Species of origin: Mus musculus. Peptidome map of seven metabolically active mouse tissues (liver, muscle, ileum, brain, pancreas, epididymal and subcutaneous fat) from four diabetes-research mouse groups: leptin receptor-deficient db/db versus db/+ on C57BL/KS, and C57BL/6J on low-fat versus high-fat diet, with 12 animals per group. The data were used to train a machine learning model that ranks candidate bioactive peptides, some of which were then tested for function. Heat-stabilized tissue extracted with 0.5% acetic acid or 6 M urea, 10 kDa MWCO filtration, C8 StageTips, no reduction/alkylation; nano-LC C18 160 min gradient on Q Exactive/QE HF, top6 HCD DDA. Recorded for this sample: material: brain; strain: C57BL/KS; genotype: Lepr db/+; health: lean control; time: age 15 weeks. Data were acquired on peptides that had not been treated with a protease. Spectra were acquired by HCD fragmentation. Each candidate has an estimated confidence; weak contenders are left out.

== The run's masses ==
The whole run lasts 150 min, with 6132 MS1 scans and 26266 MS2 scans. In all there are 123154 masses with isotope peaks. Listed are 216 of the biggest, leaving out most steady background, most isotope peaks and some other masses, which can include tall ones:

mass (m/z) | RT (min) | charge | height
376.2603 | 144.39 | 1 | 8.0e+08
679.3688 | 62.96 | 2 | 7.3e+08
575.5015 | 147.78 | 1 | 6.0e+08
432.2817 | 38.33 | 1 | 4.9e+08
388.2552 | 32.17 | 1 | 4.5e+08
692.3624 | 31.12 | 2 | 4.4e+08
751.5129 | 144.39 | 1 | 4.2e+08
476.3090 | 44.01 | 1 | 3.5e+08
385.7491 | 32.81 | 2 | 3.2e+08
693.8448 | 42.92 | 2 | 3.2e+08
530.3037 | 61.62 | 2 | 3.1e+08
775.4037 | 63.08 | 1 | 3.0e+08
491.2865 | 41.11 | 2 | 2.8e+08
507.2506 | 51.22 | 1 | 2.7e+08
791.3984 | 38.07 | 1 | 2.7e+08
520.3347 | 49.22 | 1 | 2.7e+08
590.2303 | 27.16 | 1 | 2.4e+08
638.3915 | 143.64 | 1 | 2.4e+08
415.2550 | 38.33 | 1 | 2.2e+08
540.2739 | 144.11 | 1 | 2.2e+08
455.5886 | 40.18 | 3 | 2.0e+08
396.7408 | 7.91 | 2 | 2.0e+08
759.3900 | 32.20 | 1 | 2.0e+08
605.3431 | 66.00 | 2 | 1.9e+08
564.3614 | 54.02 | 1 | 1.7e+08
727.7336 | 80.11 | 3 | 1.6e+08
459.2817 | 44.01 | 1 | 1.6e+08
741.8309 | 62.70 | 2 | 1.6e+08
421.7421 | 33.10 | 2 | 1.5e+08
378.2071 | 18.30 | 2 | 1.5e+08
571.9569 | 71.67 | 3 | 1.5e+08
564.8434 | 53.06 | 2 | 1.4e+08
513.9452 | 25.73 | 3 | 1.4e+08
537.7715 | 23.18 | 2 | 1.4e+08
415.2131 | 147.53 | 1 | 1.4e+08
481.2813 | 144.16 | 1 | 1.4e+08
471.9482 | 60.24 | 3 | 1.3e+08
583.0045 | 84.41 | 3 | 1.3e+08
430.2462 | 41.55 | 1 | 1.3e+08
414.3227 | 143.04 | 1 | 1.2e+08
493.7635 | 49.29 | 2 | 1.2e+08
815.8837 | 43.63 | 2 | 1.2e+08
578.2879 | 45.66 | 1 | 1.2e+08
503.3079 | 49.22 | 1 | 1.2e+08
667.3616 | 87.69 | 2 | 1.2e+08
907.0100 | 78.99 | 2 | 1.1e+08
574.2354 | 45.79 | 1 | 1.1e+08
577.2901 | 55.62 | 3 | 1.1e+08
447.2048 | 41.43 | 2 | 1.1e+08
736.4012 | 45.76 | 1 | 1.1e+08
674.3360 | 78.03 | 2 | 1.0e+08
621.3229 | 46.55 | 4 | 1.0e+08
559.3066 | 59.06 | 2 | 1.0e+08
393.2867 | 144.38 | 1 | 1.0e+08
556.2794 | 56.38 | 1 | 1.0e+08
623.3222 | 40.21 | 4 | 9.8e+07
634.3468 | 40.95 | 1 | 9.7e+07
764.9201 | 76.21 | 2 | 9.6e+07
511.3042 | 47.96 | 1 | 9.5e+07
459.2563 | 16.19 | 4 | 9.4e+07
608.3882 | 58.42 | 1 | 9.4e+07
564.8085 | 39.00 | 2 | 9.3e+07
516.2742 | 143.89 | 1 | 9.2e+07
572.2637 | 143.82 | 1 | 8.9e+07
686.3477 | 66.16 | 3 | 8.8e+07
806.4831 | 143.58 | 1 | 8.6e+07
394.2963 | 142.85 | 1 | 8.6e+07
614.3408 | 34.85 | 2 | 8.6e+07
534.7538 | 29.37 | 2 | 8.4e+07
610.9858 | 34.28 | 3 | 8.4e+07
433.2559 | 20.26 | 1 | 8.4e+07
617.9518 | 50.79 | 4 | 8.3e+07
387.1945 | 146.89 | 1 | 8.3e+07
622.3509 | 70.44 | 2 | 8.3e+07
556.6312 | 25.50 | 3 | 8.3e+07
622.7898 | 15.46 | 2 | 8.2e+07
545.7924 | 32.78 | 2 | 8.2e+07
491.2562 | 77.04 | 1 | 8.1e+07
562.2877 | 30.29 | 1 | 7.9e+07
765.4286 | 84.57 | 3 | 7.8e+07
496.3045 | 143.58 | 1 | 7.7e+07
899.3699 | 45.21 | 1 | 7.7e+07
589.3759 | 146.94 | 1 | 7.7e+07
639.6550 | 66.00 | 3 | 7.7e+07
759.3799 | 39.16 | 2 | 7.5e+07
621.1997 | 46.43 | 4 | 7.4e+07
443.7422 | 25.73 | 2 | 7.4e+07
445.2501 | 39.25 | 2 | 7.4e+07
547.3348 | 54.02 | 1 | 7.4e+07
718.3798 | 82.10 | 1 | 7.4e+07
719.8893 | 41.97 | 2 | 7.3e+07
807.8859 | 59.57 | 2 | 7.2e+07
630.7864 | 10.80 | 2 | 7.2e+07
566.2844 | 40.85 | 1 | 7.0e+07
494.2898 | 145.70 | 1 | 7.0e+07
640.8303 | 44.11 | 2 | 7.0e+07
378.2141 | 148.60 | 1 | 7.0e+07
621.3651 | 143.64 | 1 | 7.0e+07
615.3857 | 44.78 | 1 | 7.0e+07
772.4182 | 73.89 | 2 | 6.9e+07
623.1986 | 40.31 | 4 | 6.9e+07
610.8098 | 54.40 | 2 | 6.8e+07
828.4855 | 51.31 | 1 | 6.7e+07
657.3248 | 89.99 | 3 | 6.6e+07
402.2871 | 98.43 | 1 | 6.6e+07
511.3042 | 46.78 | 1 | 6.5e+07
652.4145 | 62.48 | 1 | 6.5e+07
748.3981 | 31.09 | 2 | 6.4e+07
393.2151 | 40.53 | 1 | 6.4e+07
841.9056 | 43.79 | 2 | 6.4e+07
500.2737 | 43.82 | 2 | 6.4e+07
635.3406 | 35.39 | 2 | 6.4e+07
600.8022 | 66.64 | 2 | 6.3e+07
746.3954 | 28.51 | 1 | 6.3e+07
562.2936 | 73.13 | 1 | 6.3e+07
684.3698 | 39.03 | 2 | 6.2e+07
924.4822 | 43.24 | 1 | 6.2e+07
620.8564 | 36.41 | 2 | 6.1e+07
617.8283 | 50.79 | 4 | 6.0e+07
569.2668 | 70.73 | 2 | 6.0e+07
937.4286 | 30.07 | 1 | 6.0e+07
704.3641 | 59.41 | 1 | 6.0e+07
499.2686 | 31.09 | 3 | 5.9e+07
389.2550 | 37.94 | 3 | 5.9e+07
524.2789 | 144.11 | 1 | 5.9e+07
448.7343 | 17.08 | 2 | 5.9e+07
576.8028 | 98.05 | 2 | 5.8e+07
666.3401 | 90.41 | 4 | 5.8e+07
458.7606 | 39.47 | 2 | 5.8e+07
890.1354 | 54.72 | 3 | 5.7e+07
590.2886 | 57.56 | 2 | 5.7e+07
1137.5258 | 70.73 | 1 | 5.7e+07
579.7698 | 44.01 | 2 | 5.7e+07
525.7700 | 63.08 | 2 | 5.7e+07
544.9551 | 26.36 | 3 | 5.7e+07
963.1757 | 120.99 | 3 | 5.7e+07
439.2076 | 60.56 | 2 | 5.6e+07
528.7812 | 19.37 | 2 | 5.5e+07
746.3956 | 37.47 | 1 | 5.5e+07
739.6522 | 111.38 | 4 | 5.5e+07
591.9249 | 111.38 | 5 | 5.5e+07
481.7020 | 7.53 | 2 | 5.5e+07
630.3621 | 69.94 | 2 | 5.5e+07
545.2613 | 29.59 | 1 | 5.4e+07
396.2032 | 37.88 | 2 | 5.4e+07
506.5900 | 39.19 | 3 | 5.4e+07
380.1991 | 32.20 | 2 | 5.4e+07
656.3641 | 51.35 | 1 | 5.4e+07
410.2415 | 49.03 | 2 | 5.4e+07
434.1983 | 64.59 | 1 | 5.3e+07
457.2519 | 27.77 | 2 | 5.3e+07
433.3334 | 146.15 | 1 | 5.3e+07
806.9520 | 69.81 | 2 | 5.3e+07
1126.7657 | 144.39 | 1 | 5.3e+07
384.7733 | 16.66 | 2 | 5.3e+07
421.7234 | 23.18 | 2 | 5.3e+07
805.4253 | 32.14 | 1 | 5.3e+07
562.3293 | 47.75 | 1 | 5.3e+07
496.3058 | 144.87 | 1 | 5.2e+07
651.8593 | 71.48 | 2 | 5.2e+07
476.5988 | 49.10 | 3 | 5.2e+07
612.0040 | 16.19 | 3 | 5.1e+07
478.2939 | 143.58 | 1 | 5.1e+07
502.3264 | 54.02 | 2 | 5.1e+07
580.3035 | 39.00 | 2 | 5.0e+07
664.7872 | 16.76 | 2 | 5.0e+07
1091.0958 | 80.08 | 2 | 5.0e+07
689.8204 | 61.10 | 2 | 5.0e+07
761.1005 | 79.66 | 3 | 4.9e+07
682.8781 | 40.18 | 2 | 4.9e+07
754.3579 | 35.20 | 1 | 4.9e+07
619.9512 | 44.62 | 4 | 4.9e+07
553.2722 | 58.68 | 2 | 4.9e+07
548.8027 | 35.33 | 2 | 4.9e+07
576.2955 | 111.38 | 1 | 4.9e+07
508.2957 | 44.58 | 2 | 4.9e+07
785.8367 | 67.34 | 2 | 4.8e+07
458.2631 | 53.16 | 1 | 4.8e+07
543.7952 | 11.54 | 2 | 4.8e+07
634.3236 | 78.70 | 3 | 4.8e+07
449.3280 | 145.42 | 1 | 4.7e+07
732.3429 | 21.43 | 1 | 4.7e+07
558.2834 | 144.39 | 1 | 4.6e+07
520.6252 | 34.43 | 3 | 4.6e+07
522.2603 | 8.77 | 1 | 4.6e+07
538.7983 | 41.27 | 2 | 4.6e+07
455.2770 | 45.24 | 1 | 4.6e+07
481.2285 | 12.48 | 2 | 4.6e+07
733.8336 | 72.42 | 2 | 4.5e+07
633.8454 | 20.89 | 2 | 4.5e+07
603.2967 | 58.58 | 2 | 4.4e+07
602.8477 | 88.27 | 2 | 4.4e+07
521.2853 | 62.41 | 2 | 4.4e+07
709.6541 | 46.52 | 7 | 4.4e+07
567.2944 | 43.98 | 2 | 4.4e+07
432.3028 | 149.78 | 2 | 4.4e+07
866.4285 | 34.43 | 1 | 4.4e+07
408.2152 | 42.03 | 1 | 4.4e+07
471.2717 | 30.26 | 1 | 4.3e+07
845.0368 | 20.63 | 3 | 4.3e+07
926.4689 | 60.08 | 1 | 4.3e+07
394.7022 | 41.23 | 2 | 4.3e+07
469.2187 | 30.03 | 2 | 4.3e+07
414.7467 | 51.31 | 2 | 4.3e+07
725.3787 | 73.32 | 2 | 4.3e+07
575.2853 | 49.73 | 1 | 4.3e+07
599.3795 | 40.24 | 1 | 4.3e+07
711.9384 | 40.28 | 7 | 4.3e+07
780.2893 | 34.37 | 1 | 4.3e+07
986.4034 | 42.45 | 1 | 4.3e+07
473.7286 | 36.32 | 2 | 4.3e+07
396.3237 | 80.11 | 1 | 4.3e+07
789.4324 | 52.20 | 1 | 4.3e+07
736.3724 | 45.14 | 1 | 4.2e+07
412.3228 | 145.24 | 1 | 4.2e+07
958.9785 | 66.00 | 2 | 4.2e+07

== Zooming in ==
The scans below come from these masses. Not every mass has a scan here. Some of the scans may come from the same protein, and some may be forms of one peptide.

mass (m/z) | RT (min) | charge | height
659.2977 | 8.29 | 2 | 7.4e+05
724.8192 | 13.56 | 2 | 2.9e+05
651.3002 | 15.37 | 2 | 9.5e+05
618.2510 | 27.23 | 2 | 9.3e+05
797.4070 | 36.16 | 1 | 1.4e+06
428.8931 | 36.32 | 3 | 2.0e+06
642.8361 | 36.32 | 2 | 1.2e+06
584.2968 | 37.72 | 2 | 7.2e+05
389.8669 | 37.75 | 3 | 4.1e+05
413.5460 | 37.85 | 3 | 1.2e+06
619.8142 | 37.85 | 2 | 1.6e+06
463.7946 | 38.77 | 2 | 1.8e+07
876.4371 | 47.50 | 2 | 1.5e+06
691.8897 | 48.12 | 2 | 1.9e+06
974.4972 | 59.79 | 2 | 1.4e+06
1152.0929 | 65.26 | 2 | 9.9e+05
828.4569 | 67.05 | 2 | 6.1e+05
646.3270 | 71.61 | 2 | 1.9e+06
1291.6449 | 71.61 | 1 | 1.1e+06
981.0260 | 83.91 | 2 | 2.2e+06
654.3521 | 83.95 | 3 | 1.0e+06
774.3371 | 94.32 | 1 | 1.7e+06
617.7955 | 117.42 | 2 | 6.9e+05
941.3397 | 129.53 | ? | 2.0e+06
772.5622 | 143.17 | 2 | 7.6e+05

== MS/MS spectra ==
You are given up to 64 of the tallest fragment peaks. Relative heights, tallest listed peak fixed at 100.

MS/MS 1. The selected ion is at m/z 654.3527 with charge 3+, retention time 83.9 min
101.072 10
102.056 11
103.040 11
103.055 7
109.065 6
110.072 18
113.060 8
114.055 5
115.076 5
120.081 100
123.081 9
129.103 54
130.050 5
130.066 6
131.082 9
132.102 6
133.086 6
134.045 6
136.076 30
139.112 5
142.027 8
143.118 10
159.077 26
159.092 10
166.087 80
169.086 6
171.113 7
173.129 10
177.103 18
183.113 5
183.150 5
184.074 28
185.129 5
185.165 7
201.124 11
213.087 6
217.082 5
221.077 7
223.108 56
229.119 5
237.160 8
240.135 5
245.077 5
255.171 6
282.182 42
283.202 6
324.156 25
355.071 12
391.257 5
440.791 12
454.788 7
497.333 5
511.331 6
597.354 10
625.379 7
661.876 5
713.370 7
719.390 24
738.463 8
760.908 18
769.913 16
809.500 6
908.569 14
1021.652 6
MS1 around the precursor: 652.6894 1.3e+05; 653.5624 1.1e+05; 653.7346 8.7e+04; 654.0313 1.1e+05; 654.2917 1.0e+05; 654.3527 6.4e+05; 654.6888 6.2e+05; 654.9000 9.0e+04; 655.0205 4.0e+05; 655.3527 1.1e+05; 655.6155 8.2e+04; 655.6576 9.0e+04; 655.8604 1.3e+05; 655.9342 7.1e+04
Assigned peaks: 102.06 [imm E], 114.06 [b(1)], 120.08 [imm F], 131.08 [TG-CO internal], 143.12 [AV-CO internal], 159.08 [TG internal], 166.09 [y(1)], 171.11 [AV internal], 173.13 [TV-CO internal], 183.11 [TV-H2O internal], 185.13 [IA internal], 201.12 [TV internal], 217.08 [DT internal], 223.11 [y(2)], 245.08 [DE internal], 324.16 [y(3)], 454.79 [b(9)^2], 511.33 [b(10)^2], 597.35 [b(12)^2], 625.38 [b(6)], 661.88 [b(13)^2], 719.39 [b(14)^2], 738.46 [b(7)], 760.91 [b(15)-H2O^2], 769.91 [b(15)^2], 809.50 [b(8)], 908.57 [b(9)], 1021.65 [b(10)]
Assignment: [Acetyl]-AGRGKLIAVIGDEDTVTGF
Probability: 99%
Protein: V-type proton ATPase subunit F (Atp6v1f, Q9D1K2)

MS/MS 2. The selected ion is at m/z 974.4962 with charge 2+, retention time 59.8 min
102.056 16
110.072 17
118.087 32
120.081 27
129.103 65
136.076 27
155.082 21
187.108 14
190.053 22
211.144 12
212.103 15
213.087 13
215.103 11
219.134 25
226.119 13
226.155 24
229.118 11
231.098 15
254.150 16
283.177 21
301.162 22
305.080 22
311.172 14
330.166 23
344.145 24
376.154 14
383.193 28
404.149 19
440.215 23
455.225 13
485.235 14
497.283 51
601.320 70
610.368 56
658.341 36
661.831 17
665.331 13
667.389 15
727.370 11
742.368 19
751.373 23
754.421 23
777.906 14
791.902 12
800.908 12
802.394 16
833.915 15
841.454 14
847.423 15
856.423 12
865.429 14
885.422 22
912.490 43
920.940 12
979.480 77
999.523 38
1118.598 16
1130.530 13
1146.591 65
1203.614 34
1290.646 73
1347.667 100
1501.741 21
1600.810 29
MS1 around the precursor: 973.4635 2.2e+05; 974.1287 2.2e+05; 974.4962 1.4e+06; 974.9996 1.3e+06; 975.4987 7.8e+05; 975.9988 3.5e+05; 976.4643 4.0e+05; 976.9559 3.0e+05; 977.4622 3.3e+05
Assigned peaks: 102.06 [imm E], 118.09 [y(1)], 120.08 [imm F], 155.08 [GP internal], 212.10 [GPG internal], 213.09 [ET-H2O internal], 219.13 [y(2)], 229.12 [VE internal], 231.10 [ET internal], 254.15 [PGV internal], 301.16 [b(3)], 311.17 [GPGV internal], 330.17 [y(3)-H2O], 383.19 [PGVE internal], 497.28 [b(5)], 601.32 [y(6)], 610.37 [b(6)], 658.34 [y(7)], 665.33 [b(15)-H2O^2], 667.39 [b(7)], 727.37 [y(8)-H2O], 742.37 [b(17)-H2O^2], 751.37 [b(17)^2], 754.42 [b(8)], 791.90 [b(18)-H2O^2], 800.91 [b(18)^2], 802.39 [y(9)], 841.45 [b(9)], 856.42 [b(19)-H2O^2], 865.43 [b(19)^2], 912.49 [b(10)], 999.52 [b(11)], 1118.60 [a(12)], 1146.59 [b(12)], 1203.61 [b(13)], 1290.65 [b(14)], 1347.67 [b(15)], 1501.74 [b(17)], 1600.81 [b(18)]
Assignment: RGSPVLGSSASFGSGPGVETV
Probability: 99%
Protein: Epsin-2 (Epn2, Q8CHU3)

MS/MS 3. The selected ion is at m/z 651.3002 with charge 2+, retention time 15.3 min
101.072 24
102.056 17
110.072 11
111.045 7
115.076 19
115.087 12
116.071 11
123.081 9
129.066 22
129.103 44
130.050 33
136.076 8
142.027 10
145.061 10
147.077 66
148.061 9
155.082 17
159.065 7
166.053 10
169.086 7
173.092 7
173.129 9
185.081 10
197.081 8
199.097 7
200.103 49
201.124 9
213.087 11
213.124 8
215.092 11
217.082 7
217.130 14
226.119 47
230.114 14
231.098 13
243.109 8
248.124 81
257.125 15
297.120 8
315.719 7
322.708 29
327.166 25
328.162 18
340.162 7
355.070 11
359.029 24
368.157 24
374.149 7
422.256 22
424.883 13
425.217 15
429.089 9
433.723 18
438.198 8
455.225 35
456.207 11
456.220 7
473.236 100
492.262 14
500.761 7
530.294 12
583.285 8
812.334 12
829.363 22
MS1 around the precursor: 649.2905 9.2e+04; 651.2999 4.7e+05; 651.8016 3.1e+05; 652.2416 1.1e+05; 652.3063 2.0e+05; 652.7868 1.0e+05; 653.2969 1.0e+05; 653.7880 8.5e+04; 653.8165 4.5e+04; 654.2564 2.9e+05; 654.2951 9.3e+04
Assigned peaks: 101.07 [a(2)], 129.07 [b(2)], 130.05 [y(1)-NH3], 147.08 [y(1)], 200.10 [b(3)], 226.12 [QP internal], 230.11 [y(2)-H2O], 231.10 [y(2)-NH3], 243.11 [NQ internal], 248.12 [y(2)], 257.13 [AQG internal], 327.17 [PQT internal], 328.16 [b(4)], 340.16 [NQP internal], 368.16 [b(5)-NH3], 374.15 [MNQ internal], 455.23 [y(4)-H2O], 456.21 [y(4)-NH3], 456.22 [b(6)], 473.24 [y(4)], 583.29 [y(5)-H2O], 812.33 [b(9)-NH3], 829.36 [b(9)]
Assignment: GAAQGAMNQPQTQ
Probability: 99%
Protein: Secretory carrier-associated membrane protein 5 (Scamp5, Q9JKD3)

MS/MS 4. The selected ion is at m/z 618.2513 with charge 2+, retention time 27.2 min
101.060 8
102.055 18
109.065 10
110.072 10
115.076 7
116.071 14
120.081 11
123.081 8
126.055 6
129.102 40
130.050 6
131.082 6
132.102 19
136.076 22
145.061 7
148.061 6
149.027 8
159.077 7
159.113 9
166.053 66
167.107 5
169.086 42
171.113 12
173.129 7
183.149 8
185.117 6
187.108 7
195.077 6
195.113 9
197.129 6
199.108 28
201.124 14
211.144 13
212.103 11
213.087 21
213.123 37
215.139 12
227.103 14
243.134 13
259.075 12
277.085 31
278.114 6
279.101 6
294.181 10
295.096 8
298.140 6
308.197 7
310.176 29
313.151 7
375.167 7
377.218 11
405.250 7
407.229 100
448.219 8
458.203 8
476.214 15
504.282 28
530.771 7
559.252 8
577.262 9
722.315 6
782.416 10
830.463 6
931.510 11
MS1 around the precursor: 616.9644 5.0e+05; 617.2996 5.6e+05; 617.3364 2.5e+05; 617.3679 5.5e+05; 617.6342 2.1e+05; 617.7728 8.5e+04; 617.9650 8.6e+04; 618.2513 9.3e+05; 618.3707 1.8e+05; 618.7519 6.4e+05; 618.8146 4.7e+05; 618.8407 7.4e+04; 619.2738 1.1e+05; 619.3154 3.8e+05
Assigned peaks: 102.06 [imm E], 136.08 [imm Y], 166.05 [y(1)], 171.11 [a(2)], 199.11 [b(2)], 277.09 [y(2)-H2O], 295.10 [y(2)], 313.15 [b(3)], 375.17 [PNY internal], 448.22 [a(4)], 458.20 [b(4)-H2O], 476.21 [b(4)], 559.25 [b(5)-H2O], 577.26 [b(5)], 722.32 [b(6)-H2O]
Assignment: TPNYTYSNEM[Oxidation]
Probability: 99%
Protein: Secretory carrier-associated membrane protein 5 (Scamp5, Q9JKD3)

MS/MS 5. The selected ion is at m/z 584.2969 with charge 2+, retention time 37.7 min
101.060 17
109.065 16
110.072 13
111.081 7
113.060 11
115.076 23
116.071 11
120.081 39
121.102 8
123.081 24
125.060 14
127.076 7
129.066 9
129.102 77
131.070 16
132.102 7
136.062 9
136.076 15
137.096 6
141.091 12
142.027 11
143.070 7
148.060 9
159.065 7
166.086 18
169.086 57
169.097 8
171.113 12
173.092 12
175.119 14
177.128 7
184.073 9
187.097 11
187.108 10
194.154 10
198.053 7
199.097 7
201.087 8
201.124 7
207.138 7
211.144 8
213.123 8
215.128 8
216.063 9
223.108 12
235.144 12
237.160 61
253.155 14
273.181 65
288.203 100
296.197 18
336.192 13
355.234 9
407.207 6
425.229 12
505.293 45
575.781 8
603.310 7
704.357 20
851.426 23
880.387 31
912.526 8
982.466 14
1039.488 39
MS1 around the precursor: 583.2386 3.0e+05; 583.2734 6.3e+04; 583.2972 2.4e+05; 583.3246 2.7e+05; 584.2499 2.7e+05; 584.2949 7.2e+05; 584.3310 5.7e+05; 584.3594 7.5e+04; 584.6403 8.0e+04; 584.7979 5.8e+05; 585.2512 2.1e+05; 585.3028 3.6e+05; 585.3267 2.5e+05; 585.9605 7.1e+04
Assigned peaks: 120.08 [imm F], 169.10 [b(2)-NH3], 175.12 [y(1)], 288.20 [y(2)], 575.78 [prec-NH3^2], 603.31 [y(5)], 704.36 [y(6)], 851.43 [y(7)], 880.39 [b(8)], 982.47 [y(8)], 1039.49 [y(9)]
Assignment: KGMFTAEDLR
Probability: 99%
Protein: V-type proton ATPase subunit F (Atp6v1f, Q9D1K2)

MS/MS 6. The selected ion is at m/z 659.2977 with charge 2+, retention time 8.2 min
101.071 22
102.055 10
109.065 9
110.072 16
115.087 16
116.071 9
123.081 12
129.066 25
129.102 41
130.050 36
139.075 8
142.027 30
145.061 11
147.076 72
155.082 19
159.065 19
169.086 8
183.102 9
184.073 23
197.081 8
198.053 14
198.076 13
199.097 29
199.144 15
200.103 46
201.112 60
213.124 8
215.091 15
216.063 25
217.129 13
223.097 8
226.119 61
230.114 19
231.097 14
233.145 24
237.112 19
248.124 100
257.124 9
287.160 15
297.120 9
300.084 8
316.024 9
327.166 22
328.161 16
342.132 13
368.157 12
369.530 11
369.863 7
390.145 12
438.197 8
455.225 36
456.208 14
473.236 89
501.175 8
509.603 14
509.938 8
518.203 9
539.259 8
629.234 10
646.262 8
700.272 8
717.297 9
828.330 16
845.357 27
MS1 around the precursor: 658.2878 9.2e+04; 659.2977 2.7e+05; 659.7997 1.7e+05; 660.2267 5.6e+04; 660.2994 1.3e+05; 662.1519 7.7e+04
Relative to scan 3, the neutral mass is about 15.99 Da heavier. Recurring here: that scan's b(2), b(3), b(4), y(1), y(2) and y(4). Moved by the same mass: that scan's b(9) to 845.36.
Assigned peaks: 101.07 [a(2)], 129.07 [b(2)], 130.05 [y(1)-NH3], 147.08 [y(1)], 200.10 [b(3)], 226.12 [QP internal], 230.11 [y(2)-H2O], 231.10 [y(2)-NH3], 248.12 [y(2)], 257.12 [AQG internal], 327.17 [PQT internal], 328.16 [b(4)], 368.16 [b(5)-NH3], 390.15 [M[Oxidation]NQ internal], 455.23 [y(4)-H2O], 456.21 [y(4)-NH3], 473.24 [y(4)], 539.26 [b(7)-CH4SO], 700.27 [b(8)-NH3], 717.30 [b(8)], 828.33 [b(9)-NH3], 845.36 [b(9)]
Assignment: GAAQGAM[Oxidation]NQPQTQ
Probability: 99%
Protein: Secretory carrier-associated membrane protein 5 (Scamp5, Q9JKD3)

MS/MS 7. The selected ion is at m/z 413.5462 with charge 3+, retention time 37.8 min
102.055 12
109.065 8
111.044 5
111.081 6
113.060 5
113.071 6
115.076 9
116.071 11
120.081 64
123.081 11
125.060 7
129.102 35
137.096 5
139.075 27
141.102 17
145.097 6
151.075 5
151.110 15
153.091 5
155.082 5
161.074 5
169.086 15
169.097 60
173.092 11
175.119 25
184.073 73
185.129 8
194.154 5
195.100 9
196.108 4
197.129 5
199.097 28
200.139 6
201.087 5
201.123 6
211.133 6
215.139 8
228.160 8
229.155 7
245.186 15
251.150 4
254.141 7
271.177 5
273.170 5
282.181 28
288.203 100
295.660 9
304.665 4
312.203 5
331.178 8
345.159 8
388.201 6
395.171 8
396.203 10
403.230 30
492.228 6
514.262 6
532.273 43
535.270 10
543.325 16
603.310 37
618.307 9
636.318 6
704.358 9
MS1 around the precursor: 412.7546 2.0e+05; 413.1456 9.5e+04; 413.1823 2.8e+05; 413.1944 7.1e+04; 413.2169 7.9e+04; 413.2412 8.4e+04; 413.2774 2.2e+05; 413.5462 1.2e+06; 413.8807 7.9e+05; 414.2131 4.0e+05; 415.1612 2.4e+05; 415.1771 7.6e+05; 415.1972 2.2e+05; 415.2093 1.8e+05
Relative to scan 5, this peptide measures about 71.04 Da heavier. The peaks in common include scan 5's y(1), y(2), y(5) and y(6).
Assigned peaks: 102.06 [imm E], 120.08 [b(3)-H2O^2], 175.12 [y(1)], 200.14 [b(2)], 271.18 [y(2)-NH3], 288.20 [y(2)], 388.20 [b(4)], 403.23 [y(3)], 514.26 [y(4)-H2O], 532.27 [y(4)], 535.27 [b(5)], 603.31 [y(5)], 618.31 [b(6)-H2O], 636.32 [b(6)], 704.36 [y(6)]
Assignment: AKGMFTAEDLR
Probability: 99%
Protein: V-type proton ATPase subunit F (Atp6v1f, Q9D1K2)

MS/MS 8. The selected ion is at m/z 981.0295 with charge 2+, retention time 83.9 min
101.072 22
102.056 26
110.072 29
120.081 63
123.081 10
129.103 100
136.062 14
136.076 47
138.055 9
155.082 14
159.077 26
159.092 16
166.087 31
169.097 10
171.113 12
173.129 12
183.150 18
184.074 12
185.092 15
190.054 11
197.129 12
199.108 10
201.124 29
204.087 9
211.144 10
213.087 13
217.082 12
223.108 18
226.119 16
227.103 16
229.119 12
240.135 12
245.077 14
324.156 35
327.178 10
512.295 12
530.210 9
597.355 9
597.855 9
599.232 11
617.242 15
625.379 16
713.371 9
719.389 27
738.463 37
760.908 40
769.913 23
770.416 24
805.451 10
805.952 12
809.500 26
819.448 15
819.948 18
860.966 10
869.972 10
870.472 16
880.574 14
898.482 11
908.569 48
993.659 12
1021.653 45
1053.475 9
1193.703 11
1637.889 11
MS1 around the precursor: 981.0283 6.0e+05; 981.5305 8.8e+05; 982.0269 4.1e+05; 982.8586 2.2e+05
Same neutral mass as scan 1, at another charge and at about the same time. Recurring here: that scan's b(9), b(10), b(12)^2, b(14)^2, b(15)^2, y(1), y(2) and y(3).
Assigned peaks: 102.06 [imm E], 120.08 [imm F], 159.08 [TG internal], 166.09 [y(1)], 171.11 [AV internal], 173.13 [TV-CO internal], 201.12 [TV internal], 217.08 [DT internal], 223.11 [y(2)], 245.08 [DE internal], 324.16 [y(3)], 327.18 [b(3)], 512.30 [b(5)], 597.36 [b(12)^2], 597.86 [b(12)^2 M+1], 625.38 [b(6)], 719.39 [b(14)^2], 738.46 [b(7)], 760.91 [b(15)-H2O^2], 769.91 [b(15)^2], 770.42 [b(15)^2 M+1], 809.50 [b(8)], 819.45 [b(16)^2], 819.95 [b(16)^2 M+1], 860.97 [b(17)-H2O^2], 869.97 [b(17)^2], 870.47 [b(17)^2 M+1], 880.57 [a(9)], 898.48 [b(18)^2], 908.57 [b(9)], 993.66 [a(10)], 1021.65 [b(10)], 1053.48 [y(10)], 1193.70 [b(12)], 1637.89 [b(16)]
Assignment: [Acetyl]-AGRGKLIAVIGDEDTVTGF
Probability: 99%
Protein: V-type proton ATPase subunit F (Atp6v1f, Q9D1K2)

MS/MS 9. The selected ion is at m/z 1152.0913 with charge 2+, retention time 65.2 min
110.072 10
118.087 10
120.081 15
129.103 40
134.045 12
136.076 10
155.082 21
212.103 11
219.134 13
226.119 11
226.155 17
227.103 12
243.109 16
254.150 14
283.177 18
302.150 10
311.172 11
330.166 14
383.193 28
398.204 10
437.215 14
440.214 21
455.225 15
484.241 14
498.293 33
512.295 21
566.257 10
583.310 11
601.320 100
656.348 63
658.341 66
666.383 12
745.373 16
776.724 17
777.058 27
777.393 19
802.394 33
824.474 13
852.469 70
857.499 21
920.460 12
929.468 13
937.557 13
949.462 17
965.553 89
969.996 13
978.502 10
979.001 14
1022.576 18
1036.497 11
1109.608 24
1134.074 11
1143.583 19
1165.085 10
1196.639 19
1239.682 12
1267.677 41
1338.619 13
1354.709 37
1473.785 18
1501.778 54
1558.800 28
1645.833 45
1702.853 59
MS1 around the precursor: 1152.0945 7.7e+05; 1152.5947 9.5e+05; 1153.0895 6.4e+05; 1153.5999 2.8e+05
Against scan 2, this peptide measures about 355.19 Da heavier. Shared peaks include that scan's y(1), y(2), y(6), y(7) and y(9). Shifted by that mass: that scan's b(3) to 656.35 (b(6) here), b(5) to 852.47 (b(8) here), b(6) to 965.55 (b(9) here), b(7) to 1022.58 (b(10) here), b(8) to 1109.61 (b(11) here).
Assigned peaks: 118.09 [y(1)], 120.08 [imm F], 155.08 [GP internal], 212.10 [GPG internal], 219.13 [y(2)], 243.11 [b(2)], 254.15 [PGV internal], 311.17 [GPGV internal], 330.17 [y(3)-H2O], 383.19 [PGVE internal], 484.24 [PGVET internal], 512.30 [b(4)], 583.31 [y(6)-H2O], 601.32 [y(6)], 656.35 [b(6)], 658.34 [y(7)], 745.37 [y(8)], 802.39 [y(9)], 824.47 [a(8)], 852.47 [b(8)], 920.46 [b(20)-NH3^2], 937.56 [a(9)], 949.46 [y(10)], 965.55 [b(9)], 970.00 [b(21)-NH3^2], 978.50 [b(21)^2], 979.00 [b(21)^2 M+1], 1022.58 [b(10)], 1036.50 [y(11)], 1109.61 [b(11)], 1143.58 [prec-NH3^2], 1196.64 [b(12)], 1239.68 [a(13)], 1267.68 [b(13)], 1338.62 [y(15)], 1354.71 [b(14)], 1473.79 [a(15)], 1501.78 [b(15)], 1558.80 [b(16)], 1645.83 [b(17)], 1702.85 [b(18)]
Assignment: NQLRGSPVLGSSASFGSGPGVETV
Probability: 99%
Protein: Epsin-2 (Epn2, Q8CHU3)

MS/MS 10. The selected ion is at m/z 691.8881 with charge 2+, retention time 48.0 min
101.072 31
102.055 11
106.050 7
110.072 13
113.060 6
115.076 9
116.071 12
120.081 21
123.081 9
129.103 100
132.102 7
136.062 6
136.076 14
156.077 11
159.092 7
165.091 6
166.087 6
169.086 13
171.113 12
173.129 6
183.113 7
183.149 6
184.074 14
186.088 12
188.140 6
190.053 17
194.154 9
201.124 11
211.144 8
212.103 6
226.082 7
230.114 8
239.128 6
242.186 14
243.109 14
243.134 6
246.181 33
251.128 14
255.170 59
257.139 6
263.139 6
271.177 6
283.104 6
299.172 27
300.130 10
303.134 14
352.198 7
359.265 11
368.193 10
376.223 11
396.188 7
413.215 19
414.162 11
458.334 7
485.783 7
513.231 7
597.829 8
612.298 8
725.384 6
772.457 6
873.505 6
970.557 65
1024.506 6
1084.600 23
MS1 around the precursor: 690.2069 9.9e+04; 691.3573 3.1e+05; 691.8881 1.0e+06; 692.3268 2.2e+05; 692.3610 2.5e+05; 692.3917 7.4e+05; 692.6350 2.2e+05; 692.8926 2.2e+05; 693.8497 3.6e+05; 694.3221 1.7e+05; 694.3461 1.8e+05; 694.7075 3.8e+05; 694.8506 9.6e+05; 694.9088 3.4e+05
Assigned peaks: 101.07 [imm Q], 102.06 [imm E], 171.11 [b(2)], 246.18 [y(2)], 271.18 [a(3)], 299.17 [b(3)], 300.13 [GQN internal], 359.27 [y(3)], 396.19 [b(4)-NH3], 413.22 [b(4)], 458.33 [y(4)], 485.78 [y(9)^2], 513.23 [PTNAE internal], 597.83 [y(11)-H2O^2], 612.30 [PTNAEV internal], 772.46 [y(7)], 873.51 [y(8)], 970.56 [y(9)], 1024.51 [b(10)], 1084.60 [y(10)]
Assignment: LGQNPTNAEVLKV
Probability: 99%
Protein: Myosin light polypeptide 6 (Myl6, Q60605) (or a close relative)

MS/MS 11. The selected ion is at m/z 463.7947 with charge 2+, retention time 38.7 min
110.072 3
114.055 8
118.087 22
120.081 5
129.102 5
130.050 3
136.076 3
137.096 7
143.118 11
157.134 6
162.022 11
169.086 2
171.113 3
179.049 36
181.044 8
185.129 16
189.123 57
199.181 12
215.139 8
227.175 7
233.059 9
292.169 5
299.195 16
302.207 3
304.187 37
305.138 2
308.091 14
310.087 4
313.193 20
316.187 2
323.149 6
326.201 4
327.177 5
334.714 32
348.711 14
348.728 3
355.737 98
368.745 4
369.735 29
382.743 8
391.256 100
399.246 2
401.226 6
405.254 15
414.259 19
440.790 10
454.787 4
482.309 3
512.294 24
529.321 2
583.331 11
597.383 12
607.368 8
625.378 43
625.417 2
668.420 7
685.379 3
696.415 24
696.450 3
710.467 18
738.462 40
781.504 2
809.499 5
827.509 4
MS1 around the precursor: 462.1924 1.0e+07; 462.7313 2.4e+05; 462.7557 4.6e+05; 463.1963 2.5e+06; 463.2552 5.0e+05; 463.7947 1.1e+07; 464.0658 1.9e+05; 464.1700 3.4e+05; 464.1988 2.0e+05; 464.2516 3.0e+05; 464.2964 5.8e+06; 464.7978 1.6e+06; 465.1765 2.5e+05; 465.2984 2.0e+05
Against scan 1, this peptide measures about 1034.46 Da lighter. Recurring here: scan 1's b(1), b(6), b(7) and b(8).
Assigned peaks: 114.06 [b(1)], 118.09 [y(1)], 171.11 [y(2)-H2O], 189.12 [y(2)], 302.21 [y(3)], 304.19 [b(6)-H2O^2], 313.19 [b(6)^2], 327.18 [b(3)], 369.74 [b(7)^2], 399.25 [GRGK internal], 405.25 [b(8)^2], 454.79 [prec-H2O^2], 512.29 [b(5)], 597.38 [a(6)], 607.37 [b(6)-H2O], 625.38 [b(6)], 710.47 [a(7)], 738.46 [b(7)], 781.50 [a(8)], 809.50 [b(8)]
Assignment: [Acetyl]-AGRGKLIAV
Probability: 99%
Protein: V-type proton ATPase subunit F (Atp6v1f, Q9D1K2)

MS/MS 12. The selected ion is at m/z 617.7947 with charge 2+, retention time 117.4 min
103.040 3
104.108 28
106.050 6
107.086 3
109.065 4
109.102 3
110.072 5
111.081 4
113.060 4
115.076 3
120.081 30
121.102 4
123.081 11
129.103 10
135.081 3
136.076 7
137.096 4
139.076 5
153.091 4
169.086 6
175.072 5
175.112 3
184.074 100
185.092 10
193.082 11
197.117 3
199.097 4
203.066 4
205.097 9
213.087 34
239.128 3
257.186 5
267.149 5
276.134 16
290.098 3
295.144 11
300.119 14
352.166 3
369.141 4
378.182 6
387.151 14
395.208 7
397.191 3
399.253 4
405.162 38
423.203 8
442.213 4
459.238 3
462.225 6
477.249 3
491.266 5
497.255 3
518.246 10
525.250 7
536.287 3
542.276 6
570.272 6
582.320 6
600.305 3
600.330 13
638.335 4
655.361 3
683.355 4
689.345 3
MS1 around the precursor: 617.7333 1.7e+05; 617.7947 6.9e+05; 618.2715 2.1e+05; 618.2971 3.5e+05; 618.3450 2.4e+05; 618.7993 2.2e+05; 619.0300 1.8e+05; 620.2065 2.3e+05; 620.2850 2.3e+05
Assigned peaks: 106.05 [y(1)], 120.08 [imm F], 175.07 [y(2)-H2O], 193.08 [y(2)], 205.10 [b(2)], 276.13 [b(3)], 290.10 [y(3)-H2O], 300.12 [PDS internal], 387.15 [y(4)-H2O], 395.21 [a(4)], 405.16 [y(4)], 423.20 [b(4)], 442.21 [FFF internal], 518.25 [y(5)], 542.28 [a(5)], 570.27 [b(5)]
Assignment: FGAFFFLPDSS
Probability: 99%
Protein: Mannosyl-oligosaccharide 1,2-alpha-mannosidase IB (Man1a2, P39098)

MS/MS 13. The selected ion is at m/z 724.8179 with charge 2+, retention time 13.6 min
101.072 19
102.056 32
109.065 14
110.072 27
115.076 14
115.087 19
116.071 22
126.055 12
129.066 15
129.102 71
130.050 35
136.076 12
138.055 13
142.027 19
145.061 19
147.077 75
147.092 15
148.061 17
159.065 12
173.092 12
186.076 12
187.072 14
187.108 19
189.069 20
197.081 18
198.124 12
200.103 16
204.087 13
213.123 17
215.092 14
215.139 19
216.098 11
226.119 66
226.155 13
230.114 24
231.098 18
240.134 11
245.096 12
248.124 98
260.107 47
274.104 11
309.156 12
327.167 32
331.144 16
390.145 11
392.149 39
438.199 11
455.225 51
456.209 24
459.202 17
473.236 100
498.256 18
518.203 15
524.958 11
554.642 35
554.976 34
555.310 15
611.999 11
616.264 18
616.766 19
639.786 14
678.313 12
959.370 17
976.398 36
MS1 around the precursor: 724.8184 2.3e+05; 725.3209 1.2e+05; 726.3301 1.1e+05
Against scan 6, the neutral mass is about 131.04 Da heavier. The peaks in common include scan 6's y(1), y(2) and y(4). Moved by the same mass: scan 6's b(2) to 260.11 (b(3) here), b(3) to 331.14 (b(4) here), b(4) to 459.20 (b(5) here), b(9) to 976.40 (b(10) here).
Assigned peaks: 101.07 [imm Q], 129.07 [y(1)-H2O], 130.05 [y(1)-NH3], 147.08 [y(1)], 189.07 [b(2)], 200.10 [GAA internal], 230.11 [y(2)-H2O], 231.10 [y(2)-NH3], 248.12 [y(2)], 260.11 [b(3)], 309.16 [PQT-H2O internal], 327.17 [PQT internal], 331.14 [b(4)], 390.15 [M[Oxidation]NQ internal], 455.23 [y(4)-H2O], 456.21 [y(4)-NH3], 459.20 [b(5)], 473.24 [y(4)], 959.37 [b(10)-NH3], 976.40 [b(10)]
Assignment: MGAAQGAM[Oxidation]NQPQTQ
Probability: 99%
Protein: Secretory carrier-associated membrane protein 5 (Scamp5, Q9JKD3)

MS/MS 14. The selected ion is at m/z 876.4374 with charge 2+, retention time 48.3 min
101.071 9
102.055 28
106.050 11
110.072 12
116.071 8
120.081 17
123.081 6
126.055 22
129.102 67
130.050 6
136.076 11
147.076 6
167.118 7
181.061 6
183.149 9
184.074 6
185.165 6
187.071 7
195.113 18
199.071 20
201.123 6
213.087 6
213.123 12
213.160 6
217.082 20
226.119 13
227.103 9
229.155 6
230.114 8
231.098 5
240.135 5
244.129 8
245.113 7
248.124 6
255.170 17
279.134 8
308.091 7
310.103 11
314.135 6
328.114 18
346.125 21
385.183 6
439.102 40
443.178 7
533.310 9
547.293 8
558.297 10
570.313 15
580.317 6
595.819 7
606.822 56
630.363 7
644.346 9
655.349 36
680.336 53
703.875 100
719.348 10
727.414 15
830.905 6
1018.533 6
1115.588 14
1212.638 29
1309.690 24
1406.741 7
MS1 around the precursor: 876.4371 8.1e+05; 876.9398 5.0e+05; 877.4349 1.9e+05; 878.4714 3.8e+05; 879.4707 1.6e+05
Assigned peaks: 101.07 [imm Q], 102.06 [a(1)], 110.07 [imm H], 130.05 [b(1)], 167.12 [PP-CO internal], 195.11 [PP internal], 199.07 [b(2)-H2O], 217.08 [b(2)], 226.12 [QP internal], 227.10 [EP internal], 230.11 [y(2)-H2O], 231.10 [y(2)-NH3], 248.12 [y(2)], 314.14 [SEP internal], 328.11 [b(3)-H2O], 346.13 [b(3)], 385.18 [y(3)], 443.18 [b(4)], 533.31 [PPPLQ internal], 558.30 [y(10)^2], 606.82 [y(11)^2], 630.36 [PPPPLQ internal], 655.35 [y(12)^2], 680.34 [y(6)], 703.88 [y(13)^2], 1018.53 [y(9)], 1115.59 [y(10)], 1212.64 [y(11)], 1309.69 [y(12)], 1406.74 [y(13)]
Assignment: [Acetyl]-SSEPPPPPLQPPTHQT
Probability: 99%
Protein: Calcium-regulated heat stable protein 1 (Carhsp1, Q9CR86)

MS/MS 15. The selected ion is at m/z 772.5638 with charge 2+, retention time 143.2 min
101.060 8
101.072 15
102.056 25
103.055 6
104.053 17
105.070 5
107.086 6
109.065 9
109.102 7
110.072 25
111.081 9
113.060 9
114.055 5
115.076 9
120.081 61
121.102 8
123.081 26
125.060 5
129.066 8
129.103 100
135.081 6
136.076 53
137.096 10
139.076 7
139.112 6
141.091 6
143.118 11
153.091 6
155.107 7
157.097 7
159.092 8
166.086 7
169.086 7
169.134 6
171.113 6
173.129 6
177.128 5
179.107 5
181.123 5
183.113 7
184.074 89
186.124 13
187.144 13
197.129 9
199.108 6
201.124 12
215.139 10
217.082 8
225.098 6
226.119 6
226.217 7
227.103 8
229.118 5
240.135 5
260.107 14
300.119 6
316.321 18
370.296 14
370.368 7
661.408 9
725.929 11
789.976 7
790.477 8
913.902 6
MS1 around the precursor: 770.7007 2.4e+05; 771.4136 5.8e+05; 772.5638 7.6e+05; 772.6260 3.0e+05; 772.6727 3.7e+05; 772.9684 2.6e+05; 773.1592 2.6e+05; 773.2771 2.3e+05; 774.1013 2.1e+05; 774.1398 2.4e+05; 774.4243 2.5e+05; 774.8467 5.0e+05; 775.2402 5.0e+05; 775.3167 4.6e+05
Assigned peaks: none
Assignment: no reliable match

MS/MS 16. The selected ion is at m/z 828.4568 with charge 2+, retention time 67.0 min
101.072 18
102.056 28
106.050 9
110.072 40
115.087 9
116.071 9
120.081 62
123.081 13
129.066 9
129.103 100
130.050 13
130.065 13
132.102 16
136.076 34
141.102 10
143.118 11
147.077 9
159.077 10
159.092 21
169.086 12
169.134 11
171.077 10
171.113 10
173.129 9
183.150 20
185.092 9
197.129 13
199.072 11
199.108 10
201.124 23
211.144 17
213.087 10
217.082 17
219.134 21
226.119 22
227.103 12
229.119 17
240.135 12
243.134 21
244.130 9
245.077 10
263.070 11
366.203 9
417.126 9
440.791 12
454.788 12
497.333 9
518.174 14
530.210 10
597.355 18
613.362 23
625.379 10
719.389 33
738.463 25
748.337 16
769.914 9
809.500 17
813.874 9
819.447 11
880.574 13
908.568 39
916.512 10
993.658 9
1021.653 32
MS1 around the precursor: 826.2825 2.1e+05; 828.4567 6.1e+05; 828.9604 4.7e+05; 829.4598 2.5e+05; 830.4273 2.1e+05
Compared with scan 1, this peptide measures about 305.14 Da lighter. Recurring here: that scan's b(7), b(8), b(9), b(9)^2, b(10), b(12)^2, b(14)^2 and b(15)^2.
Assigned peaks: 102.06 [imm E], 171.08 [b(2)], 201.12 [y(2)-H2O], 219.13 [y(2)], 417.13 [GDED internal], 454.79 [b(9)^2], 597.36 [b(12)^2], 625.38 [b(6)], 719.39 [b(14)^2], 738.46 [b(7)], 748.34 [y(7)], 769.91 [b(15)^2], 809.50 [b(8)], 819.45 [prec-H2O^2], 880.57 [a(9)], 908.57 [b(9)], 993.66 [a(10)], 1021.65 [b(10)]
Assignment: [Acetyl]-AGRGKLIAVIGDEDTV
Probability: 99%
Protein: V-type proton ATPase subunit F (Atp6v1f, Q9D1K2)

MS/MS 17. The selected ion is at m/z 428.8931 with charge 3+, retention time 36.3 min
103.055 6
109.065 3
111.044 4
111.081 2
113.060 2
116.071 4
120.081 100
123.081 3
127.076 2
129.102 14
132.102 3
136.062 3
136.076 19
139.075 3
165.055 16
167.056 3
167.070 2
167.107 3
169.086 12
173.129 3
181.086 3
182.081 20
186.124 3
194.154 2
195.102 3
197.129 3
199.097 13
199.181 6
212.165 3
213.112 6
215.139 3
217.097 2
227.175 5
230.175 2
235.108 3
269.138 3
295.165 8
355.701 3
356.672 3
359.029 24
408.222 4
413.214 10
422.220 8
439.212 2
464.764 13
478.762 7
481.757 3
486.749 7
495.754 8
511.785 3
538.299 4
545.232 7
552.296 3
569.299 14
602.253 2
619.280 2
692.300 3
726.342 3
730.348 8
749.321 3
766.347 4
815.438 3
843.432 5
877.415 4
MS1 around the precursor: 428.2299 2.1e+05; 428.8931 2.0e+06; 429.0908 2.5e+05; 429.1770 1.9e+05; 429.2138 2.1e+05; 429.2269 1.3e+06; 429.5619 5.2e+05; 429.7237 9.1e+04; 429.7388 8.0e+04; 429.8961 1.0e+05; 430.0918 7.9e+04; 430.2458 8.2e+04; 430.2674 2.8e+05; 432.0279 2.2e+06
Assigned peaks: 120.08 [imm F], 136.08 [imm Y], 182.08 [y(1)], 186.12 [GK internal], 199.18 [IL-CO internal], 227.18 [IL internal], 235.11 [a(2)], 295.17 [y(2)], 439.21 [b(8)^2], 486.75 [b(9)-H2O^2], 495.75 [b(9)^2], 511.79 [y(9)^2], 552.30 [b(10)^2], 569.30 [y(10)^2], 692.30 [b(6)], 749.32 [b(7)], 877.42 [b(8)]
Assignment: FDRTGDGKILY
Probability: 99%
Protein: Myosin light polypeptide 6 (Myl6, Q60605)

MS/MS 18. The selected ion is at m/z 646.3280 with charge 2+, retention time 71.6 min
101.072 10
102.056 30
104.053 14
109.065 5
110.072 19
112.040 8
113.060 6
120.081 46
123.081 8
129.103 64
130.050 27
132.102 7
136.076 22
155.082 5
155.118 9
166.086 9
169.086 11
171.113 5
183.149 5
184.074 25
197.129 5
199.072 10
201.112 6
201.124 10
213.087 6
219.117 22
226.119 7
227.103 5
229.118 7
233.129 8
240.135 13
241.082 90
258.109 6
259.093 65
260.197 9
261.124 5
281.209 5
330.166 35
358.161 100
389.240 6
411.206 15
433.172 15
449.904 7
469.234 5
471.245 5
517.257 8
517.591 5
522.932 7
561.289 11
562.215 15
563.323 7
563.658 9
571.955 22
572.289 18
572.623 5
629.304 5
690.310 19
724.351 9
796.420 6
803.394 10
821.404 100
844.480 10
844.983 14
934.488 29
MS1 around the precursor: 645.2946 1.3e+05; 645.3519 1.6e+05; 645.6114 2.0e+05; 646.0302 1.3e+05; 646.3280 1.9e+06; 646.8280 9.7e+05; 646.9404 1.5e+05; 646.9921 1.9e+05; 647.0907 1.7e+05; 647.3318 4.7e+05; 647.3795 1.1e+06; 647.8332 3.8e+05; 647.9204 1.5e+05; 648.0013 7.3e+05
Assigned peaks: 102.06 [a(1)], 130.05 [b(1)], 132.10 [y(1)], 136.08 [imm Y], 201.12 [EV-CO internal], 229.12 [EV internal], 233.13 [PY-CO internal], 241.08 [b(2)-H2O], 259.09 [b(2)], 260.20 [y(2)], 261.12 [PY internal], 330.17 [a(3)], 358.16 [b(3)], 389.24 [y(3)], 411.21 [y(7)^2], 433.17 [PYGD internal], 471.25 [b(4)], 561.29 [y(5)], 562.22 [PYGDE internal], 690.31 [PYGDEK internal], 724.35 [y(6)], 803.39 [y(7)-H2O], 821.40 [y(7)], 934.49 [y(8)]
Assignment: [Acetyl]-SEVLPYGDEKL
Probability: 99%
Protein: Calcium/calmodulin-dependent protein kinase II inhibitor 1 (Camk2n1, Q6QWF9)

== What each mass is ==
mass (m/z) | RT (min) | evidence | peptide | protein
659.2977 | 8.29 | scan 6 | GAAQGAM[Oxidation]NQPQTQ | Scamp5
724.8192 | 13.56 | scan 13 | MGAAQGAM[Oxidation]NQPQTQ | Scamp5
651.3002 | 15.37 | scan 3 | GAAQGAMNQPQTQ | Scamp5
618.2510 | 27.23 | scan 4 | TPNYTYSNEM[Oxidation] | Scamp5
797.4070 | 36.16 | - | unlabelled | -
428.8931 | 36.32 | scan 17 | FDRTGDGKILY | Myl6
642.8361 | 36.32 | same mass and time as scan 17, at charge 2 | FDRTGDGKILY | Myl6
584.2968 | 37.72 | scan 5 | KGMFTAEDLR | Atp6v1f
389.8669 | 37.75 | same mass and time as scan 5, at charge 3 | KGMFTAEDLR | Atp6v1f
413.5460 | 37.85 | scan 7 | AKGMFTAEDLR | Atp6v1f
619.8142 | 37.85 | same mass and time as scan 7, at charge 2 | AKGMFTAEDLR | Atp6v1f
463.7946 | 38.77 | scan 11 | [Acetyl]-AGRGKLIAV | Atp6v1f
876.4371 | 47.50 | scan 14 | [Acetyl]-SSEPPPPPLQPPTHQT | Carhsp1
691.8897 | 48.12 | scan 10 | LGQNPTNAEVLKV | Myl6 (or a close relative)
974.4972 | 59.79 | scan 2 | RGSPVLGSSASFGSGPGVETV | Epn2
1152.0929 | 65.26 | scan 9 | NQLRGSPVLGSSASFGSGPGVETV | Epn2
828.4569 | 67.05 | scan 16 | [Acetyl]-AGRGKLIAVIGDEDTV | Atp6v1f
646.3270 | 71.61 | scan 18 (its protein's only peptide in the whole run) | [Acetyl]-SEVLPYGDEKL | Camk2n1 (rests on one peptide)
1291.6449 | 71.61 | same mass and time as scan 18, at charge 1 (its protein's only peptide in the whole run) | [Acetyl]-SEVLPYGDEKL | Camk2n1 (rests on one peptide)
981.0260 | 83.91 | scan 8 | [Acetyl]-AGRGKLIAVIGDEDTVTGF | Atp6v1f
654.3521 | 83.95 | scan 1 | [Acetyl]-AGRGKLIAVIGDEDTVTGF | Atp6v1f
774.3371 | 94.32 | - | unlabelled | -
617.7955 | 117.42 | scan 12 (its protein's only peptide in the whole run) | FGAFFFLPDSS | Man1a2 (rests on one peptide)
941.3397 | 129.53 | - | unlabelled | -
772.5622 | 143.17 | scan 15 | unlabelled | -

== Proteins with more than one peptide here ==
- Scans 1, 5, 7, 8, 11 and 16: 5 peptides of V-type proton ATPase subunit F (Atp6v1f, Q9D1K2). These scans cover residues 2-20 and 109-119 of its 119 residues.
- Scans 2 and 9: 2 peptides of Epsin-2 (Epn2, Q8CHU3). These scans cover residues 521-544 of its 595 residues.
- Scans 3, 4, 6 and 13: 3 peptides of Secretory carrier-associated membrane protein 5 (Scamp5, Q9JKD3). These scans cover residues 209-222 and 226-235 of its 235 residues.
- Scans 10 and 17: 2 peptides of Myosin light polypeptide 6 (Myl6, Q60605). These scans cover residues 19-29 and 39-51 of its 151 residues. 1 of the peptides could also come from a close relative.